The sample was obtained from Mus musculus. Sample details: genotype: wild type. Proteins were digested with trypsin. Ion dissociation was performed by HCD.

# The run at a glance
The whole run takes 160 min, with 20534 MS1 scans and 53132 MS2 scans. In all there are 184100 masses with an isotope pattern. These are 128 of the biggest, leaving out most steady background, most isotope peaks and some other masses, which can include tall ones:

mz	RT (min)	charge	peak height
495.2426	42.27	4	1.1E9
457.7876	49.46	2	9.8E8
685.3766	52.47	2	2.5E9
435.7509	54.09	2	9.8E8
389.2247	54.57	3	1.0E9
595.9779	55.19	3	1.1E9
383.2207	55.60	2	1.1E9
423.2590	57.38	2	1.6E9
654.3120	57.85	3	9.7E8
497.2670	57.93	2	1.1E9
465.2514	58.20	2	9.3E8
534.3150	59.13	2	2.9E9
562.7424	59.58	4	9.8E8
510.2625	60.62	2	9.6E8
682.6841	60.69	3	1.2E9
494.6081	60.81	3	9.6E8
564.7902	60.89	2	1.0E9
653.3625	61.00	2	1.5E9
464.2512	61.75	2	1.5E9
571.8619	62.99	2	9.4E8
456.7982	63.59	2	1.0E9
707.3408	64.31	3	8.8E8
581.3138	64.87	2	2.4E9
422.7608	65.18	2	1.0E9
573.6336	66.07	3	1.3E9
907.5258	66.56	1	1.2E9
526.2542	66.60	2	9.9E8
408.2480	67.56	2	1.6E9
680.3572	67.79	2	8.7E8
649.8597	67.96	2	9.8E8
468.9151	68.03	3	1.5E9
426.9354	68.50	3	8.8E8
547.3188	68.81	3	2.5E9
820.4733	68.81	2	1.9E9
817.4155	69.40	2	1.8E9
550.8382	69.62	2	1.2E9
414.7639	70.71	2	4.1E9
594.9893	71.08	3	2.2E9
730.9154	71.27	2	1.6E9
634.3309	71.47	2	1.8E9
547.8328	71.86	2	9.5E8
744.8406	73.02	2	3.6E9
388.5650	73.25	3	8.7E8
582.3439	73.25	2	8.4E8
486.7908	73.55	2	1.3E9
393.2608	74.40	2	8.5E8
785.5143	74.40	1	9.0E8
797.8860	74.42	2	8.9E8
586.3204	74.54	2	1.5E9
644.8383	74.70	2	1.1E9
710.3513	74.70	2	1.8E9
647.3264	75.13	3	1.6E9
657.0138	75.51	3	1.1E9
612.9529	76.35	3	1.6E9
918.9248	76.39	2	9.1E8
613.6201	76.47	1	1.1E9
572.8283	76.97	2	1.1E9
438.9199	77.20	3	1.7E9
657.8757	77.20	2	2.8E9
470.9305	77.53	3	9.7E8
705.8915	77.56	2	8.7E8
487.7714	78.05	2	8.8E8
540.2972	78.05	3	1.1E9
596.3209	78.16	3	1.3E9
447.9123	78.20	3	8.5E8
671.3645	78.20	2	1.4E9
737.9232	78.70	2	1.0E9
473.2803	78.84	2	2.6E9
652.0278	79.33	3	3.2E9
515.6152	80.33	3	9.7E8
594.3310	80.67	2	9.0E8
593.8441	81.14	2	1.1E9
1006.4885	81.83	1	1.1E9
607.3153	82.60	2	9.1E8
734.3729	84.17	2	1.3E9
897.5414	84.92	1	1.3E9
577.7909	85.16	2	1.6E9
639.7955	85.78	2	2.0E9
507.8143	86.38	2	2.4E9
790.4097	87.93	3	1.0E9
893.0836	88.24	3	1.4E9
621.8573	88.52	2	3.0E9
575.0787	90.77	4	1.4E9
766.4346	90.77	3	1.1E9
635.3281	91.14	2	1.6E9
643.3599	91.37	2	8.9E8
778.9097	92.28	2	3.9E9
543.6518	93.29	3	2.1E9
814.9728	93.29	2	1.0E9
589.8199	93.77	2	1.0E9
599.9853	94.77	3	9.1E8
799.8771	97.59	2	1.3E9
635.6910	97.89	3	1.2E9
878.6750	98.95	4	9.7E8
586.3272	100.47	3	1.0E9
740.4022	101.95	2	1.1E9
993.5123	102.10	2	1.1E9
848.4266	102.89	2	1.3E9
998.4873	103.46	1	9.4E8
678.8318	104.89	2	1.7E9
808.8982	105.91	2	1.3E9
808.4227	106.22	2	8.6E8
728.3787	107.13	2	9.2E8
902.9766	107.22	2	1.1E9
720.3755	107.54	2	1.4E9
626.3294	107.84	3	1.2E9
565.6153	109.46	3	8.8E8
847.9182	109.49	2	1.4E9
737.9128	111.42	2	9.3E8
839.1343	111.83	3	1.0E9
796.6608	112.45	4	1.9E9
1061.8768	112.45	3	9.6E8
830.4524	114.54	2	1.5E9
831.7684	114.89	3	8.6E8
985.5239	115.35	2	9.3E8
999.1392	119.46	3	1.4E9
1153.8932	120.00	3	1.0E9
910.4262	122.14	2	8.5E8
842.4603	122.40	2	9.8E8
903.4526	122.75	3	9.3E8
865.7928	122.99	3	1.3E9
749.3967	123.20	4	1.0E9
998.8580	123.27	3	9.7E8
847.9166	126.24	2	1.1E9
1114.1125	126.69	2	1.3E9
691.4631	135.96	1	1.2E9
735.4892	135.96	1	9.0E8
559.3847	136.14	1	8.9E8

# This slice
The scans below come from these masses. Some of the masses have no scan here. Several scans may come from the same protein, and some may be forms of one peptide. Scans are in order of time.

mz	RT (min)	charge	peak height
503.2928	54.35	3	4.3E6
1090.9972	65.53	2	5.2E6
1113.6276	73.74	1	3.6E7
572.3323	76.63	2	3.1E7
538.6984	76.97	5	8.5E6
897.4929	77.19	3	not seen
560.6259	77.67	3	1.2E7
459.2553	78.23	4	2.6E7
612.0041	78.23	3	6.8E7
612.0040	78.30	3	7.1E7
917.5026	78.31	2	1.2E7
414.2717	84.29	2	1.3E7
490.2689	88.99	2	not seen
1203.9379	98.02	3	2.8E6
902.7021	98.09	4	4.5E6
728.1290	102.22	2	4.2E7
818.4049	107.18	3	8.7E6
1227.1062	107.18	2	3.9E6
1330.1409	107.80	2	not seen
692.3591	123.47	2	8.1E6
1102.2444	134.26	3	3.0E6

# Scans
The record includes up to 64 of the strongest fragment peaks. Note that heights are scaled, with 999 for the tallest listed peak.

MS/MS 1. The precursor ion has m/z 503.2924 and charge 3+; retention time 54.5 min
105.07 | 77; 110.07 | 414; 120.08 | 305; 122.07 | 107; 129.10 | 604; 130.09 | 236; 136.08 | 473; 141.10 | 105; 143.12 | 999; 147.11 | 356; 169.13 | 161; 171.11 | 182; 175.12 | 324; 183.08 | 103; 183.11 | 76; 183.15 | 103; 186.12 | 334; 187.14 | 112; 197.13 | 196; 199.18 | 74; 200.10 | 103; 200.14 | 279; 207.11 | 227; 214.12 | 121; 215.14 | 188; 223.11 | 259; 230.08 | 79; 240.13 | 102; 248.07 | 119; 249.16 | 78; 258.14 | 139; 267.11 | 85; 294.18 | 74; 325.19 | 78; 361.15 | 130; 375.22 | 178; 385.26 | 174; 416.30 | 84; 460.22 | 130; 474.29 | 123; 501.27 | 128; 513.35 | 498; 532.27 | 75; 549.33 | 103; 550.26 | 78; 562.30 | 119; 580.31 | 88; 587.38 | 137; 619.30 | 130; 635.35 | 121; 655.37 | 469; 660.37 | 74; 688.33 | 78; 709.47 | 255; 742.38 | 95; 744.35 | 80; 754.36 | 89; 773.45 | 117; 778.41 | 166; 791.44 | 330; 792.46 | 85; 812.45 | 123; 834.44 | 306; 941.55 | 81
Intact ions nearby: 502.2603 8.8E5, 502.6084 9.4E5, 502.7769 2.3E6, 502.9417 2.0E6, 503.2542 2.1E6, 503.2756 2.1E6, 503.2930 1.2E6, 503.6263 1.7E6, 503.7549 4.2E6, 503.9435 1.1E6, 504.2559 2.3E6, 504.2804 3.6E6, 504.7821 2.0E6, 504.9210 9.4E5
Peptide: NDNDLKVPVPLRK (confidence 90%)
From: Serine/threonine-protein kinase 10 (Stk10, O55098)
Peak labels:
y1-H2O: 129.10
y1-NH3: 130.09
y1: 147.11
y3-NH3++: 200.14
b2: 230.08
y4: 513.35
y6: 709.47

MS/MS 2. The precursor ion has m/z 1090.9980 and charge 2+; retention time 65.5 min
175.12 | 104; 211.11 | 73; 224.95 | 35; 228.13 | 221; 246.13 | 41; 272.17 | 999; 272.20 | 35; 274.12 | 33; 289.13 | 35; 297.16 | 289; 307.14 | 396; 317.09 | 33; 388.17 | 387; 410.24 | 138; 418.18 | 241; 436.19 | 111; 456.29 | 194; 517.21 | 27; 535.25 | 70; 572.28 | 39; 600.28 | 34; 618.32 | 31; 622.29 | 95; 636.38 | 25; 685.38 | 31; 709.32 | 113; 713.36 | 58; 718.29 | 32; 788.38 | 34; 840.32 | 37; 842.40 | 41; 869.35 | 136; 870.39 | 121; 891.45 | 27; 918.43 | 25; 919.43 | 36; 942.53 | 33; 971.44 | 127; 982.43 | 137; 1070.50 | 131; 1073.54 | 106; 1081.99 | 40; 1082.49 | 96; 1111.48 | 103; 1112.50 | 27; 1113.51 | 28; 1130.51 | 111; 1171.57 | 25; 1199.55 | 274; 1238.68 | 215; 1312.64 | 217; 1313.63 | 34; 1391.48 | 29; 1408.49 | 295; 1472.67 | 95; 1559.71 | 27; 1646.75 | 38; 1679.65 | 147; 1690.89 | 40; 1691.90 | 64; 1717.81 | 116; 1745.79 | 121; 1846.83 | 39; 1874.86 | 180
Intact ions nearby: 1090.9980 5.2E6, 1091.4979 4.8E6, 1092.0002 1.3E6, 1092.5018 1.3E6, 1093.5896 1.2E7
Peptide: VLNDRDEEVELC(cam)SSVEC(cam)K (confidence 99%)
From: Clustered mitochondria protein homolog (Cluh, Q5SW19)
Peak labels:
internal LN: 228.13
internal LC(cam)-CO: 246.13
internal LC(cam): 274.12
y2-H2O: 289.13
y2: 307.14
y3-H2O: 418.18
y3: 436.19
y4: 535.25
b10++: 600.28
y5: 622.29
y6: 709.32
b6: 713.36
b7: 842.40
y7: 869.35
y14++: 870.39
b8: 971.44
y8: 982.43
b9: 1070.50
precursor-H2O++: 1081.99
precursor-NH3++: 1082.49
y9: 1111.48
b10: 1199.55
b11: 1312.64
b12: 1472.67
b13: 1559.71
b14: 1646.75
a15: 1717.81
b15: 1745.79
b16: 1874.86

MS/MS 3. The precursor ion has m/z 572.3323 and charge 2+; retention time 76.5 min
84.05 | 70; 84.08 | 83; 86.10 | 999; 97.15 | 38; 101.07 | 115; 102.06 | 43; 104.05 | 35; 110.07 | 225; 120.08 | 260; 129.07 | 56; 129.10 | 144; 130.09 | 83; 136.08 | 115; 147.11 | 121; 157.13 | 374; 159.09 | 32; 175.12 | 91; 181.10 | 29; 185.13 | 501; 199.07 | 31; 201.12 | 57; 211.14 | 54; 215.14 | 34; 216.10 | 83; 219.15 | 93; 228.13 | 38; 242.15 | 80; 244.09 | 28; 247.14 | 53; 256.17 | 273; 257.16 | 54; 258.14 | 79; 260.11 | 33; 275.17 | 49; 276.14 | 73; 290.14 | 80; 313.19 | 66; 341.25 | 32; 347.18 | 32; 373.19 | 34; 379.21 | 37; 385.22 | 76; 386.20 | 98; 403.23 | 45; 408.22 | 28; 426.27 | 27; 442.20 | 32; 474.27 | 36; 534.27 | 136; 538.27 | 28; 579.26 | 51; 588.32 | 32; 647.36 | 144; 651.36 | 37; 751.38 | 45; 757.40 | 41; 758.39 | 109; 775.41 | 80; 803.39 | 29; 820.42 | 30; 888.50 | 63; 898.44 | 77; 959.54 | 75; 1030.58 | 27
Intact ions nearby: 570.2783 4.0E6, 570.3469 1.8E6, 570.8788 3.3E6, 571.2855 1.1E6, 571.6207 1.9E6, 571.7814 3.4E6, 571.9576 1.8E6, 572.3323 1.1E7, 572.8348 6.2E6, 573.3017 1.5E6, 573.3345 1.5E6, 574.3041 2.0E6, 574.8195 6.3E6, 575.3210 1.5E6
Peptide: LAALQLMQQK (confidence 99%)
From: Clustered mitochondria protein homolog (Cluh, Q5SW19)
Peak labels:
Q-NH3 immonium: 84.05
K-NH3 immonium: 84.08
L/I immonium: 86.10
Q immonium: 101.07
M immonium: 104.05
y1-H2O: 129.10
y1-NH3: 130.09
y1: 147.11
a2: 157.13
b2: 185.13
internal LQ: 242.15
b3: 256.17
y2-H2O: 257.16
y2-NH3: 258.14
internal MQ: 260.11
y2: 275.17
internal ALQ: 313.19
internal QLM: 373.19
y3-H2O: 385.22
y3-NH3: 386.20
y3: 403.23
internal ALQL: 426.27
y4: 534.27
y5: 647.36
y6-NH3: 758.39
y6: 775.41
y7: 888.50
y8: 959.54

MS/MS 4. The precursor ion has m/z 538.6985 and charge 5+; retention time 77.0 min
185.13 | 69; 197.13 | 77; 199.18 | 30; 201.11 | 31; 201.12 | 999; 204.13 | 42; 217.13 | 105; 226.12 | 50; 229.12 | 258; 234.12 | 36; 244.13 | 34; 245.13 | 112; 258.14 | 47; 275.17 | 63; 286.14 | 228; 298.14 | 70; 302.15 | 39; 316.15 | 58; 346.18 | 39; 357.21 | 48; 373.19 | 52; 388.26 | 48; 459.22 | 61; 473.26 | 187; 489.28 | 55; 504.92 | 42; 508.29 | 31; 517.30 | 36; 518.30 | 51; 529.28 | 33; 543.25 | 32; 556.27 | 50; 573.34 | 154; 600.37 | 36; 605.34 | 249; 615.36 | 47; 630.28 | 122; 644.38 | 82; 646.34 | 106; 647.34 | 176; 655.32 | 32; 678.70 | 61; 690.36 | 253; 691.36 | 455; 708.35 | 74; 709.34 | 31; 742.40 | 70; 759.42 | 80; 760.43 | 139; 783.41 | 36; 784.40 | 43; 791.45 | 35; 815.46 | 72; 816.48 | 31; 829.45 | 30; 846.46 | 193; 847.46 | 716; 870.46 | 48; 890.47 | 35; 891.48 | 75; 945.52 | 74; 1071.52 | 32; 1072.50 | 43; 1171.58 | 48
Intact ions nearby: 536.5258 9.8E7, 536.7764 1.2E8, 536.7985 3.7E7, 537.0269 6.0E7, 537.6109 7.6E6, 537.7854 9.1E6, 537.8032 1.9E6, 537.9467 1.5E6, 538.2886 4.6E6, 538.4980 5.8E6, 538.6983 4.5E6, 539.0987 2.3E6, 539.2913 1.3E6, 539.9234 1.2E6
Peptide: IALDKNPETRPSAAQLLQHPFVSR isolated at M+1 (confidence 90%)
From: Serine/threonine-protein kinase 10 (Stk10, O55098)
Peak labels:
b2: 185.13
y2-NH3: 245.13
y4: 508.29
y5: 605.34
y17+++: 646.34
y18+++: 678.70
y6: 742.40
y20+++: 759.42
y7: 870.46

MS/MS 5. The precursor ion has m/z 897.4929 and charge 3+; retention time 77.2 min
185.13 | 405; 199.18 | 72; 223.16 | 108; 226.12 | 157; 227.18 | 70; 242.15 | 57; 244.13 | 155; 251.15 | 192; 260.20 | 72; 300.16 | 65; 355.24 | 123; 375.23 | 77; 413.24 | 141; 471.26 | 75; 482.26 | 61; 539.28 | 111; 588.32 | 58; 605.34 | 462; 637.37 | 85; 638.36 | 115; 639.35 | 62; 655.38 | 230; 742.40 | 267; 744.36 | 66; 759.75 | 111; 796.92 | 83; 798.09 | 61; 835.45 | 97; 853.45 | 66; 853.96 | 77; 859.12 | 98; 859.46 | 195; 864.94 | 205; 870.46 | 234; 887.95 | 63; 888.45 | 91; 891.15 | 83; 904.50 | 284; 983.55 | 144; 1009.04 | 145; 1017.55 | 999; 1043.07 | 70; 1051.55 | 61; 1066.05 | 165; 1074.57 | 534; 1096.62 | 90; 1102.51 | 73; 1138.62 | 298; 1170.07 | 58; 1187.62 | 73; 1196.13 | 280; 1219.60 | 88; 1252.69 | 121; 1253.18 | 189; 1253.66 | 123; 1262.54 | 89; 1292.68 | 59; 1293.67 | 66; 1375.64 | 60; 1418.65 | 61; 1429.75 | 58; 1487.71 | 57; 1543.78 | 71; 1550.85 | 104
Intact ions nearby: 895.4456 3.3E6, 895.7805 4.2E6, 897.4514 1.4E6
Peptide: IALDKNPETRPSAAQLLQHPFVSR isolated at M+2 (confidence 99%)
From: Serine/threonine-protein kinase 10 (Stk10, O55098)
Peak labels:
b2: 185.13
internal LL-CO: 199.18
internal LL: 227.18
internal QL: 242.15
internal DK: 244.13
internal ALD: 300.16
internal QLL: 355.24
b4: 413.24
internal LDKN: 471.26
y5-NH3: 588.32
y5: 605.34
b6-H2O: 637.37
b6-NH3: 638.36
b6: 655.38
y6: 742.40
b15++: 796.92
y22+++: 835.45
y7: 870.46
precursor-NH3+++: 891.15
y16++: 904.50
y8: 983.55
y18-NH3++: 1009.04
y18++: 1017.55
y19-NH3++: 1066.05
y19++: 1074.57
y9: 1096.62
b10: 1138.62
y21-NH3++: 1187.62
y21++: 1196.13
y14: 1550.85

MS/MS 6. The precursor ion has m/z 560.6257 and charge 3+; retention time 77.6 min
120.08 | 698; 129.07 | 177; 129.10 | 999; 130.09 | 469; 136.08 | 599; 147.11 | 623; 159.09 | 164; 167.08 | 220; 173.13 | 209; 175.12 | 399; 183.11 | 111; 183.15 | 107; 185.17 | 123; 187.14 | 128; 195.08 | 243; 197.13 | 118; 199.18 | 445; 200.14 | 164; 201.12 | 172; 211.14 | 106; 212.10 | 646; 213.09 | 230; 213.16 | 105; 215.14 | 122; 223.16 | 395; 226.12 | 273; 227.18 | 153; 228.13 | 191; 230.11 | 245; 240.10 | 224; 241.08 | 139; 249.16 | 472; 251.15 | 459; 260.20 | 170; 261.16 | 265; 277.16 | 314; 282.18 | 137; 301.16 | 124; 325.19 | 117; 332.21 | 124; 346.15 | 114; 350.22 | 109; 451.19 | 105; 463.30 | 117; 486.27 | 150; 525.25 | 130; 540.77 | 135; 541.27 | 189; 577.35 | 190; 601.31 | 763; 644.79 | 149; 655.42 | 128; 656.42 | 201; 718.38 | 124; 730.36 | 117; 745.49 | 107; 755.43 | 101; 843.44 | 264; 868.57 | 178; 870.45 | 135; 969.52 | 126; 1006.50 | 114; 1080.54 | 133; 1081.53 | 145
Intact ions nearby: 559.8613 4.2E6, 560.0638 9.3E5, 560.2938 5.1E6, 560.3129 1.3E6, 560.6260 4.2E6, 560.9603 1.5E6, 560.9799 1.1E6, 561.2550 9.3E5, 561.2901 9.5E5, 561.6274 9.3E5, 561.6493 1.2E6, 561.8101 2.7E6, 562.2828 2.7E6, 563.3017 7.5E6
Peptide: unknown

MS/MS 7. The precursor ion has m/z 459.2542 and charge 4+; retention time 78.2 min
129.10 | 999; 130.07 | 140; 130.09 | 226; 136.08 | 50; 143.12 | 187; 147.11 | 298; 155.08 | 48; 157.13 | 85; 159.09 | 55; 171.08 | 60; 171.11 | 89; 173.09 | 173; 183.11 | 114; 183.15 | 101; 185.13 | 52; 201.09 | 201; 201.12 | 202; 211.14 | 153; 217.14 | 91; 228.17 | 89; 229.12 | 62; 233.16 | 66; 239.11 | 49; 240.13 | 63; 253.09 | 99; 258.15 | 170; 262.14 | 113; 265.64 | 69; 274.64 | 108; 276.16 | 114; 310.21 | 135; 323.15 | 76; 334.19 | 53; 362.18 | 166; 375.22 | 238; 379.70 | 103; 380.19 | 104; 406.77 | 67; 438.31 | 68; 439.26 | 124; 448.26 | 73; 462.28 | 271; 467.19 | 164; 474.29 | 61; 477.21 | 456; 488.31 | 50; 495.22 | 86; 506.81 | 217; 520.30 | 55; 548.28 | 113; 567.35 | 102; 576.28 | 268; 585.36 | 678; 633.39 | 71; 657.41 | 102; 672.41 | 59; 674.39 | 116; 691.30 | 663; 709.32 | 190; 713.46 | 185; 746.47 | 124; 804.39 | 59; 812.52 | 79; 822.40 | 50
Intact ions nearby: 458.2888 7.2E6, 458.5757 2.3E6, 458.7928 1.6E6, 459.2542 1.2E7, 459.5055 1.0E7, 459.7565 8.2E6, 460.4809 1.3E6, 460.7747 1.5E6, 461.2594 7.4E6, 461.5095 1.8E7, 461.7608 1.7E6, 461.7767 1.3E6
Peptide: ELHDVDLAEVKPLVEK (confidence 99%)
From: Protein NDRG1 (Ndrg1, Q62433)
Peak labels:
y1-H2O: 129.10
y1-NH3: 130.09
y1: 147.11
internal LA-CO: 157.13
internal AE-CO: 173.09
internal PL-CO: 183.15
internal LA: 185.13
internal AE: 201.09
internal DL-CO: 201.12
internal PL: 211.14
internal VK: 228.17
internal DL: 229.12
b4-H2O++: 239.11
internal HD: 253.09
y2-H2O: 258.15
y2: 276.16
internal PLV: 310.21
b3-H2O: 362.18
y3: 375.22
b3: 380.19
y7++: 406.77
internal PLVE: 439.26
y8-H2O++: 462.28
internal HDVD: 467.19
b4-H2O: 477.21
y4: 488.31
b4: 495.22
y9++: 506.81
y5-H2O: 567.35
b5-H2O: 576.28
y5: 585.36
b6-H2O: 691.30
b6: 709.32
y6: 713.46
b7-H2O: 804.39
y7: 812.52
b7: 822.40

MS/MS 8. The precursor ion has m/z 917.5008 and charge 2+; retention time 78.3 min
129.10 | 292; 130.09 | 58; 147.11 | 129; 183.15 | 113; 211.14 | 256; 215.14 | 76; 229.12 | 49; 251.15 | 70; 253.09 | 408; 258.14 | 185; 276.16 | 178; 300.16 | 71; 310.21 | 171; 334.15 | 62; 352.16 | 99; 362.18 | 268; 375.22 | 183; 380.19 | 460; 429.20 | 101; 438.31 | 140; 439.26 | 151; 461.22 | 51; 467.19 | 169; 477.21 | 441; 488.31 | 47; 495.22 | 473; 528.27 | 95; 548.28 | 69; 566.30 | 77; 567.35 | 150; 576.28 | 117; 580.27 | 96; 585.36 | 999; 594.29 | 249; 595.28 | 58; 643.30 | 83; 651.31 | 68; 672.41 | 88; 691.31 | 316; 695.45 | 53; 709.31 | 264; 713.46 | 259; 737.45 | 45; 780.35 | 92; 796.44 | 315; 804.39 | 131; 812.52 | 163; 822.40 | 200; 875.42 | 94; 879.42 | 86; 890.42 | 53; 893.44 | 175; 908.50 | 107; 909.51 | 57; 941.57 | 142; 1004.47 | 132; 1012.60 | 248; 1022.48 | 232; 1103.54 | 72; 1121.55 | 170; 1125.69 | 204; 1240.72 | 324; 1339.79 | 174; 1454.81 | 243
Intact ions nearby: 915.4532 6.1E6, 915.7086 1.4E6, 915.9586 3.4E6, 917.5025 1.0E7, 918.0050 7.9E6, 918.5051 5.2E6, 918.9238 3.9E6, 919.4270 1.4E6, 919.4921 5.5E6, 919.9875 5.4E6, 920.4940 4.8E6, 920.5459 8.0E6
The same neutral mass as scan 7, at another charge and at about the same time. Shared peaks include scan 7's b7, y1, y2, y3, y4, y5, y6 and y7.
Peptide: ELHDVDLAEVKPLVEK (confidence 99%)
From: Protein NDRG1 (Ndrg1, Q62433)
Peak labels:
y1-H2O: 129.10
y1-NH3: 130.09
y1: 147.11
internal PL-CO: 183.15
internal PL: 211.14
a2: 215.14
internal DL: 229.12
internal LH: 251.15
internal HD: 253.09
y2-H2O: 258.14
y2: 276.16
internal DLA: 300.16
internal PLV: 310.21
internal HDV: 352.16
b3-H2O: 362.18
y3: 375.22
b3: 380.19
internal DLAE: 429.20
internal VKPL: 438.31
internal PLVE: 439.26
internal HDVD: 467.19
b4-H2O: 477.21
y4: 488.31
b4: 495.22
a5: 566.30
y5-H2O: 567.35
b5-H2O: 576.28
y5: 585.36
b5: 594.29
b6-H2O: 691.31
y6-H2O: 695.45
b6: 709.31
y6: 713.46
y14++: 796.44
b7-H2O: 804.39
y7: 812.52
b7: 822.40
b8-H2O: 875.42
b8: 893.44
precursor-H2O++: 908.50
y8: 941.57
b9-H2O: 1004.47
y9: 1012.60
b9: 1022.48
b10-H2O: 1103.54
b10: 1121.55
y10: 1125.69
y11: 1240.72
y12: 1339.79
y13: 1454.81

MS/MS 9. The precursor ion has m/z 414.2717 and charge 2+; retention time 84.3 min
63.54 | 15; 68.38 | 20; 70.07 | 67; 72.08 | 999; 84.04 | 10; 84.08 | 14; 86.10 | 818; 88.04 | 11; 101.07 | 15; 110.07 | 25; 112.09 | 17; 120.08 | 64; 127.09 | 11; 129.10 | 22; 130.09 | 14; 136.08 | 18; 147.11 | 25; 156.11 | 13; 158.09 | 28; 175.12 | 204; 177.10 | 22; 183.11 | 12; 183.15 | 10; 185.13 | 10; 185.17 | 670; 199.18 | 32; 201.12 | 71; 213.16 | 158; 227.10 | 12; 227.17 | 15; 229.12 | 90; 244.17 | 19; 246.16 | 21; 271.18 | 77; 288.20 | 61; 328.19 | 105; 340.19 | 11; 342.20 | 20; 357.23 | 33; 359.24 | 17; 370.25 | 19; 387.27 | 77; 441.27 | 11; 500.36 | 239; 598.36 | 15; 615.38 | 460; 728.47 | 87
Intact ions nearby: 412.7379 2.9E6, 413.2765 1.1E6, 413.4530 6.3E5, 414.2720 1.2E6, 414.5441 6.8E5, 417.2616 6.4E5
Peptide: VLDLVLR (confidence 99%)
From: Clustered mitochondria protein homolog (Cluh, Q5SW19)
Peak labels:
V immonium: 72.08
L/I immonium: 86.10
D immonium: 88.04
R-NH3 immonium: 112.09
y1-NH3: 158.09
y1: 175.12
a2: 185.17
internal LD-CO: 201.12
b2: 213.16
internal LD: 229.12
y2-NH3: 271.18
y2: 288.20
b3: 328.19
internal LDL: 342.20
y3-NH3: 370.25
y3: 387.27
b4: 441.27
y4: 500.36
y5-NH3: 598.36
y5: 615.38
y6: 728.47

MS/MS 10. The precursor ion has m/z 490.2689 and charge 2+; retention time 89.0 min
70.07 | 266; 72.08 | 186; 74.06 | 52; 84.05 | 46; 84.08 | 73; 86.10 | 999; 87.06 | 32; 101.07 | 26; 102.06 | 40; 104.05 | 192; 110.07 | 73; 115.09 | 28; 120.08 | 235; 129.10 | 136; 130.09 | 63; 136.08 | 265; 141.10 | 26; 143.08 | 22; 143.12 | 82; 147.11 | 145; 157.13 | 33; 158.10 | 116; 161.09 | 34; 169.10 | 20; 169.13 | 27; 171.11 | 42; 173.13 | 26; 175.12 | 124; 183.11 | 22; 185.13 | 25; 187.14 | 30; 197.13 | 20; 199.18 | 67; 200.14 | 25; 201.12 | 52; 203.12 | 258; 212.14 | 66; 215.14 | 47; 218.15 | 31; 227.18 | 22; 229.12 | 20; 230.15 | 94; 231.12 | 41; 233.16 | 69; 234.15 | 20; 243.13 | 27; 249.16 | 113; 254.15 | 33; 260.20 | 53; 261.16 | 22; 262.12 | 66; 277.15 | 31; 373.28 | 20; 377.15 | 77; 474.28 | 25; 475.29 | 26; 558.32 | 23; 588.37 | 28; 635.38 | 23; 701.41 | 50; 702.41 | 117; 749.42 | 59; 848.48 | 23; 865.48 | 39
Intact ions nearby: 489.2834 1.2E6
Peptide: MVNFDIIK (confidence 99%)
From: Origin recognition complex subunit 5 (Orc5, Q9WUV0)
Peak labels:
V immonium: 72.08
K-NH3 immonium: 84.08
L/I immonium: 86.10
N immonium: 87.06
M immonium: 104.05
F immonium: 120.08
y1-H2O: 129.10
y1-NH3: 130.09
y1: 147.11
internal II-CO: 199.18
internal DI-CO: 201.12
a2: 203.12
internal II: 227.18
internal DI: 229.12
b2: 231.12
y2: 260.20
internal NF: 262.12
y3: 373.28
internal NFD: 377.15
y5: 635.38
y6: 749.42

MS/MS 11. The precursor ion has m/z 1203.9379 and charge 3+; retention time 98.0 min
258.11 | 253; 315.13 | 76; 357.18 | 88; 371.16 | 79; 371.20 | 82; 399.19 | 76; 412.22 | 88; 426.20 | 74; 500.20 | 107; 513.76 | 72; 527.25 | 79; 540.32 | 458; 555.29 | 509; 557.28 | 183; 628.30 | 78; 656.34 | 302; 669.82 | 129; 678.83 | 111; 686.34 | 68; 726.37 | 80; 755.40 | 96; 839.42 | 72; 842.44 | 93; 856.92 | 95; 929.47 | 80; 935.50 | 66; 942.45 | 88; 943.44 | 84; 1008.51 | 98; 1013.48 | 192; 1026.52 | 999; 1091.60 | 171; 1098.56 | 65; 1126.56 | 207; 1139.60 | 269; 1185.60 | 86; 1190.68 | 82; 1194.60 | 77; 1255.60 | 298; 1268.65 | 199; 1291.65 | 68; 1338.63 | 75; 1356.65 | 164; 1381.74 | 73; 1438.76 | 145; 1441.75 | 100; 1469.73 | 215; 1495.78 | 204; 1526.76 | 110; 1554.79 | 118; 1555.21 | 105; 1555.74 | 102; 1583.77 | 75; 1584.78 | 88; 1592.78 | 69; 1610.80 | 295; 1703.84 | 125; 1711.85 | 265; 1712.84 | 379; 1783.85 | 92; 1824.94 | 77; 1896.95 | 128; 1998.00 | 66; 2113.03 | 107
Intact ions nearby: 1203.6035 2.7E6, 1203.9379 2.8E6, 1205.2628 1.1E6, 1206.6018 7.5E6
Peptide: ANQSRPNSSALETLGGEALTN(deam)GGLELPSSVTPSHSK isolated at M+2 (confidence 90%)
From: Serine/threonine-protein kinase 10 (Stk10, O55098)
Peak labels:
internal GEA: 258.11
internal GGEA: 315.13
internal LGGE: 357.18
y3: 371.20
y10++: 513.76
y5: 555.29
b5: 557.28
b12++: 628.30
y6: 656.34
b13-H2O++: 669.82
b13++: 678.83
b14-H2O++: 726.37
y7: 755.40
y8: 842.44
b17++: 856.92
y9: 929.47
b9: 942.45
y10-H2O: 1008.51
b10: 1013.48
y10: 1026.52
b11: 1126.56
y11: 1139.60
b12: 1255.60
y12: 1268.65
b26++: 1291.65
b13-H2O: 1338.63
b13: 1356.65
y13: 1381.74
y14: 1438.76
b14: 1469.73
y15: 1495.78
b15: 1526.76
b16: 1583.77
b16 M+1: 1584.78
y16-H2O: 1592.78
y16: 1610.80
y17: 1711.85
b17: 1712.84
b18: 1783.85
y18: 1824.94
b19: 1896.95
b20: 1998.00
b21: 2113.03

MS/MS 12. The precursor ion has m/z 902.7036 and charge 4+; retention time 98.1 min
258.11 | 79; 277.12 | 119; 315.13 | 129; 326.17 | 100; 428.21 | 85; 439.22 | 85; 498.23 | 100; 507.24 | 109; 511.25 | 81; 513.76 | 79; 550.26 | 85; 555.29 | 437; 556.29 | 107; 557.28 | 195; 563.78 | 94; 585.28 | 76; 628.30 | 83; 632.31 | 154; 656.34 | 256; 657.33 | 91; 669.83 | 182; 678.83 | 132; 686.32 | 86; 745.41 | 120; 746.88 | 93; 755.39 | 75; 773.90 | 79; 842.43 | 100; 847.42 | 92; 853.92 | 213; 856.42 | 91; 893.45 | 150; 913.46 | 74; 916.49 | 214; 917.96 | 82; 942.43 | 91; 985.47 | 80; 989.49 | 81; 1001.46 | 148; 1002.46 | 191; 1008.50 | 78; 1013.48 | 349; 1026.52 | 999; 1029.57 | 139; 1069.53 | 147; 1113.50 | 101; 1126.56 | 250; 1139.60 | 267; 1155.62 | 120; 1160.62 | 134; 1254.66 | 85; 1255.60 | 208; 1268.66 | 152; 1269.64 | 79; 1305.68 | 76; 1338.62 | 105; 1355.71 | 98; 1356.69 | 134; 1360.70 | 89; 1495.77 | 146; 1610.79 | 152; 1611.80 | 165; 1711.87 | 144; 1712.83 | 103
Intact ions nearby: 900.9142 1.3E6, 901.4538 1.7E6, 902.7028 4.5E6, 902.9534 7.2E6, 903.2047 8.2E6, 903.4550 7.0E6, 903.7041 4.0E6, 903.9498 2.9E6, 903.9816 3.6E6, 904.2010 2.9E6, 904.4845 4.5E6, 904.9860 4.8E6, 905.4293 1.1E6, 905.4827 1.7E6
Peptide: ANQSRPNSSALETLGGEALTN(deam)GGLELPSSVTPSHSK (confidence 95%)
From: Serine/threonine-protein kinase 10 (Stk10, O55098)
Peak labels:
internal GEA: 258.11
internal GGEA: 315.13
b8++: 428.21
b10-H2O++: 498.23
b10++: 507.24
y10++: 513.76
y5: 555.29
b5: 557.28
b11++: 563.78
b12++: 628.30
y6: 656.34
b13-H2O++: 669.83
b13++: 678.83
y7: 755.39
y8: 842.43
y17-H2O++: 847.42
y17++: 856.42
b9: 942.43
y30+++: 985.47
y10-H2O: 1008.50
b10: 1013.48
y10: 1026.52
b11: 1126.56
y11: 1139.60
b12: 1255.60
y12: 1268.66
b13-H2O: 1338.62
y15: 1495.77
y16: 1610.79
y16 M+1: 1611.80
y17: 1711.87
b17: 1712.83

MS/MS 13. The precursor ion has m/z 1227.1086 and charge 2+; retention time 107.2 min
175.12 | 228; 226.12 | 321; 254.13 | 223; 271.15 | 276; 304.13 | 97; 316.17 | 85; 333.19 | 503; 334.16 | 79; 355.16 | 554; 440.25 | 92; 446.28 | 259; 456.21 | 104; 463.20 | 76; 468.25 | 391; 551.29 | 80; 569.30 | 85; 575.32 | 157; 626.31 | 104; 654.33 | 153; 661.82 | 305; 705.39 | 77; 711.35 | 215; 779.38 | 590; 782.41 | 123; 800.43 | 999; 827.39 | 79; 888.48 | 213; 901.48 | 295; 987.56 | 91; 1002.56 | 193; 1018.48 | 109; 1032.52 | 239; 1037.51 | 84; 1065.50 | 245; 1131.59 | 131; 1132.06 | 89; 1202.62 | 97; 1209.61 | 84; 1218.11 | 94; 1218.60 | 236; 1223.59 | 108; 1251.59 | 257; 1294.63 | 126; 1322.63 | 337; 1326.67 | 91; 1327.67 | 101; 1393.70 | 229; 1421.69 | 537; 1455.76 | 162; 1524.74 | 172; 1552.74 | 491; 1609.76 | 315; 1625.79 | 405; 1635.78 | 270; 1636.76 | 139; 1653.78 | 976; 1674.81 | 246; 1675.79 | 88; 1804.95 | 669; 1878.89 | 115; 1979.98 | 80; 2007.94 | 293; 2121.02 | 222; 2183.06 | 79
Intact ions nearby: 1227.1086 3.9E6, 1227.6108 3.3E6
Peptide: NRPPGAADNTAWAVMTPQELWK (confidence 99%)
From: Clustered mitochondria protein homolog (Cluh, Q5SW19)
Peak labels:
internal PQ: 226.12
b2-NH3: 254.13
b2: 271.15
y2-NH3: 316.17
y2: 333.19
internal PQE: 355.16
y3: 446.28
internal TPQE: 456.21
internal PQEL: 468.25
y4: 575.32
internal PQELW: 654.33
b13++: 661.82
b14++: 711.35
b8: 779.38
y6-H2O: 782.41
y6: 800.43
b16++: 827.39
y7: 901.48
y8: 1032.52
b11: 1065.50
y9: 1131.59
y10: 1202.62
precursor-H2O++: 1218.11
precursor-NH3++: 1218.60
a12: 1223.59
b12: 1251.59
a13: 1294.63
b13: 1322.63
a14: 1393.70
b14: 1421.69
a15: 1524.74
b15: 1552.74
a16: 1625.79
b16-H2O: 1635.78
b16-NH3: 1636.76
b16: 1653.78
b18: 1878.89
b19: 2007.94
b20: 2121.02
y20: 2183.06

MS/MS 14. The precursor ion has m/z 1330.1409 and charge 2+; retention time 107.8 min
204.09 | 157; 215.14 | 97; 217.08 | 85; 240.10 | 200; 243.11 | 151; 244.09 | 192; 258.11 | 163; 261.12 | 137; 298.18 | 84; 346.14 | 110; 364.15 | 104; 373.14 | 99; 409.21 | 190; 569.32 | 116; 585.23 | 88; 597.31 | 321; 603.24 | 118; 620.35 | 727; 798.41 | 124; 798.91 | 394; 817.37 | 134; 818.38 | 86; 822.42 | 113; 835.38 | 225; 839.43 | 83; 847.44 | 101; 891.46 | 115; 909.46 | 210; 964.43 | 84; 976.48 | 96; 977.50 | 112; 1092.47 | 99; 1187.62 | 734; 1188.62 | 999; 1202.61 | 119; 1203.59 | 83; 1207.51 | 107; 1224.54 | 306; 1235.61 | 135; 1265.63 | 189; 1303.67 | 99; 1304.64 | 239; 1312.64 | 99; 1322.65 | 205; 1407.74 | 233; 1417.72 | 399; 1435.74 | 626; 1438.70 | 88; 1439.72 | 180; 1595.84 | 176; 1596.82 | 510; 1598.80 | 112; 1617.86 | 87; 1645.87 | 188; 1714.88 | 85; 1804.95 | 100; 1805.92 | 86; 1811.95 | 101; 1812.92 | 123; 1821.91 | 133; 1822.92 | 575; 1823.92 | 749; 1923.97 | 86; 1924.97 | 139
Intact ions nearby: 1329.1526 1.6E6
Peptide: FQLAHPQSPTQSLPLSTSSFDEQN (confidence 90%)
From: Proline-rich protein 11 (Prr11, Q8BHE0)
Peak labels:
y2-H2O: 243.11
y2-NH3: 244.09
y2: 261.12
internal SLP: 298.18
y3-NH3: 373.14
b5: 597.31
b7: 822.42
b8-H2O: 891.46
b8: 909.46
y11-NH3: 1207.51
y11: 1224.54
b11: 1235.61
b12-H2O: 1304.64
b12: 1322.65
a13: 1407.74
b13-H2O: 1417.72
b13: 1435.74
b15: 1645.87
b16-H2O: 1714.88

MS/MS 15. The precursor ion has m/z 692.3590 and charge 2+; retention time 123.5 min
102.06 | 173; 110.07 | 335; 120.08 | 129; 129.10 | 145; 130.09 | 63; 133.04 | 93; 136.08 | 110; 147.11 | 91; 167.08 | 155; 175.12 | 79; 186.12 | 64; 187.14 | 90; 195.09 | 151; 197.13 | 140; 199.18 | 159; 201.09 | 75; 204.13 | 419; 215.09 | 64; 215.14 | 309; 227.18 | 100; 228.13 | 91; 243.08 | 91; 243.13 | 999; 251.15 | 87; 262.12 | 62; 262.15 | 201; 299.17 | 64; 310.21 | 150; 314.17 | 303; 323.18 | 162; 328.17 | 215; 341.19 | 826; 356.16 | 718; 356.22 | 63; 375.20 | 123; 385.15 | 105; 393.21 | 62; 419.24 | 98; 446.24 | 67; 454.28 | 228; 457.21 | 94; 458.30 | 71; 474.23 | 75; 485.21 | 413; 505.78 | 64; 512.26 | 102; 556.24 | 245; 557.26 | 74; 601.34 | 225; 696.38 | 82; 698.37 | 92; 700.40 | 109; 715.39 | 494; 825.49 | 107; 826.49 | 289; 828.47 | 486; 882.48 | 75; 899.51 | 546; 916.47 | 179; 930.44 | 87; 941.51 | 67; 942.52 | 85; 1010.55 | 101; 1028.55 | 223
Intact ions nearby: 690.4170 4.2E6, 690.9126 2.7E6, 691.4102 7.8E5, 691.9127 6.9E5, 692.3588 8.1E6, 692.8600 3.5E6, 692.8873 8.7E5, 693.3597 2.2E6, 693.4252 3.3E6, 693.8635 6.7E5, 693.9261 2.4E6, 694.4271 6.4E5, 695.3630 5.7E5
Peptide: (pyro)-QMLEALNFLHGK (confidence 99%)
From: Serine/threonine-protein kinase 10 (Stk10, O55098)
Peak labels:
E immonium: 102.06
H immonium: 110.07
F immonium: 120.08
y1-H2O: 129.10
y1-NH3: 130.09
y1: 147.11
y2-H2O: 186.12
internal HG: 195.09
internal EA: 201.09
y2: 204.13
a2: 215.09
internal LN: 228.13
b2: 243.08
internal LH: 251.15
internal NF: 262.12
internal ALN: 299.17
internal LEA: 314.17
y3-H2O: 323.18
a3: 328.17
y3: 341.19
b3: 356.16
internal LNF: 375.20
internal ALNF: 446.24
y4: 454.28
a4: 457.21
b4: 485.21
y9-H2O++: 505.78
internal NFLH: 512.26
b5: 556.24
y5: 601.34
y6-NH3: 698.37
y6: 715.39
y7: 828.47
y8-NH3: 882.48
y8: 899.51
b8: 930.44
y9-H2O: 1010.55
y9: 1028.55
Probable co-eluting peptide: ELLITDLLPDSR, 2+, precursor 692.89. Ions: y1 175.12, b2 243.13, y2 262.15, b3 356.22, y4 474.23, y6 700.40, y8 916.47

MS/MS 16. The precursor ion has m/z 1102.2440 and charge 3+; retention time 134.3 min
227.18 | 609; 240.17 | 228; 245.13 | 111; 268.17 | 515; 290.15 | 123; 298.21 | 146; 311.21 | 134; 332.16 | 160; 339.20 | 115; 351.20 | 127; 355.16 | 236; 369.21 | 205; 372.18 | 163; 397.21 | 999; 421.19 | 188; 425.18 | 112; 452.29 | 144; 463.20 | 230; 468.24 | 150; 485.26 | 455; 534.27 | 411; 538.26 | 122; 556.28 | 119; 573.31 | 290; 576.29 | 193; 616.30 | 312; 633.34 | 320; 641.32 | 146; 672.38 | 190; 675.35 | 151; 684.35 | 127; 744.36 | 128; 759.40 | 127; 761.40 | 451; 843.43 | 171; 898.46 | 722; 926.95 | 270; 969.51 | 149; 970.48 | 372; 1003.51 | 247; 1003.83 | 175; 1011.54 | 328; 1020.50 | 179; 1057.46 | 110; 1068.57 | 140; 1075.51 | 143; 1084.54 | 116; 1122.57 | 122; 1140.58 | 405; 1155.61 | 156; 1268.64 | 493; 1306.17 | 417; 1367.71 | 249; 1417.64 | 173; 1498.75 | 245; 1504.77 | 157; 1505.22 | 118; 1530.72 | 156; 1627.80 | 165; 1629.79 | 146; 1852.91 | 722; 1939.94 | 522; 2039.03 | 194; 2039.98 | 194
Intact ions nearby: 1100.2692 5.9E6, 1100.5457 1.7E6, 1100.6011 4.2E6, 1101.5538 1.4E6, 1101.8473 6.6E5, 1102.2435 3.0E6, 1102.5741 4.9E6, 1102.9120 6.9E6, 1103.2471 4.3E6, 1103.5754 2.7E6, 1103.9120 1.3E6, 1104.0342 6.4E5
Peptide: ILAPGIEPFSLQVSPQEMVQEIHQVLMDR (confidence 99%)
From: Clustered mitochondria protein homolog (Cluh, Q5SW19)
Peak labels:
b2: 227.18
internal PF: 245.13
internal PGI: 268.17
y2: 290.15
b3: 298.21
internal PFS: 332.16
internal LAPG: 339.20
internal PQE: 355.16
internal PGIE: 397.21
y3: 421.19
b5: 452.29
y4: 534.27
internal PFSLQ: 573.31
y5: 633.34
y11-H2O++: 675.35
y6-NH3: 744.36
y6: 761.40
y7: 898.46
y15++: 926.95
y16++: 970.48
y8: 1011.54
y9-H2O: 1122.57
y9: 1140.58
y10: 1268.64
y22++: 1306.17
y11: 1367.71
y12: 1498.75
y13: 1627.80
y15: 1852.91
y16: 1939.94
y17: 2039.03

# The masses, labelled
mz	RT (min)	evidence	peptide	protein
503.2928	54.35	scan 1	NDNDLKVPVPLRK	Stk10
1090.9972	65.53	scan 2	VLNDRDEEVELC(cam)SSVEC(cam)K	Cluh
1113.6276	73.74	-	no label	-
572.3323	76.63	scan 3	LAALQLMQQK	Cluh
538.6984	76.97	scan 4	IALDKNPETRPSAAQLLQHPFVSR isolated at M+1	Stk10
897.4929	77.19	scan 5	IALDKNPETRPSAAQLLQHPFVSR isolated at M+2	Stk10
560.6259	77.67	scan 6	no label	-
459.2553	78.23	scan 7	ELHDVDLAEVKPLVEK	Ndrg1
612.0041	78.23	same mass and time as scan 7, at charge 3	ELHDVDLAEVKPLVEK	Ndrg1
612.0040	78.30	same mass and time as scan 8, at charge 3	ELHDVDLAEVKPLVEK	Ndrg1
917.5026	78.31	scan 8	ELHDVDLAEVKPLVEK	Ndrg1
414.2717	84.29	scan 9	VLDLVLR	Cluh
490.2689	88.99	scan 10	MVNFDIIK	Orc5
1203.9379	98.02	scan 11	ANQSRPNSSALETLGGEALTN(deam)GGLELPSSVTPSHSK isolated at M+2	Stk10
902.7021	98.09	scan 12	ANQSRPNSSALETLGGEALTN(deam)GGLELPSSVTPSHSK	Stk10
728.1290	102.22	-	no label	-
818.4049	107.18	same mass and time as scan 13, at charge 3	NRPPGAADNTAWAVMTPQELWK	Cluh
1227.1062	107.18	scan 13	NRPPGAADNTAWAVMTPQELWK	Cluh
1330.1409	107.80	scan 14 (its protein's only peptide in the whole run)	FQLAHPQSPTQSLPLSTSSFDEQN	Prr11 (rests on one peptide)
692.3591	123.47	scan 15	(pyro)-QMLEALNFLHGK	Stk10
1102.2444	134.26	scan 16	ILAPGIEPFSLQVSPQEMVQEIHQVLMDR	Cluh

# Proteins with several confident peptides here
- Scans 1, 4, 5, 11, 12 and 15: 4 peptides of Serine/threonine-protein kinase 10 (Stk10, O55098). These scans cover residues 140-151, 273-296, 399-411 and 446-481 of its 966 residues.
- Scans 2, 3, 9, 13 and 16: 5 peptides of Clustered mitochondria protein homolog (Cluh, Q5SW19). These scans cover residues 52-80, 535-552, 623-632, 794-800 and 877-898 of its 1315 residues.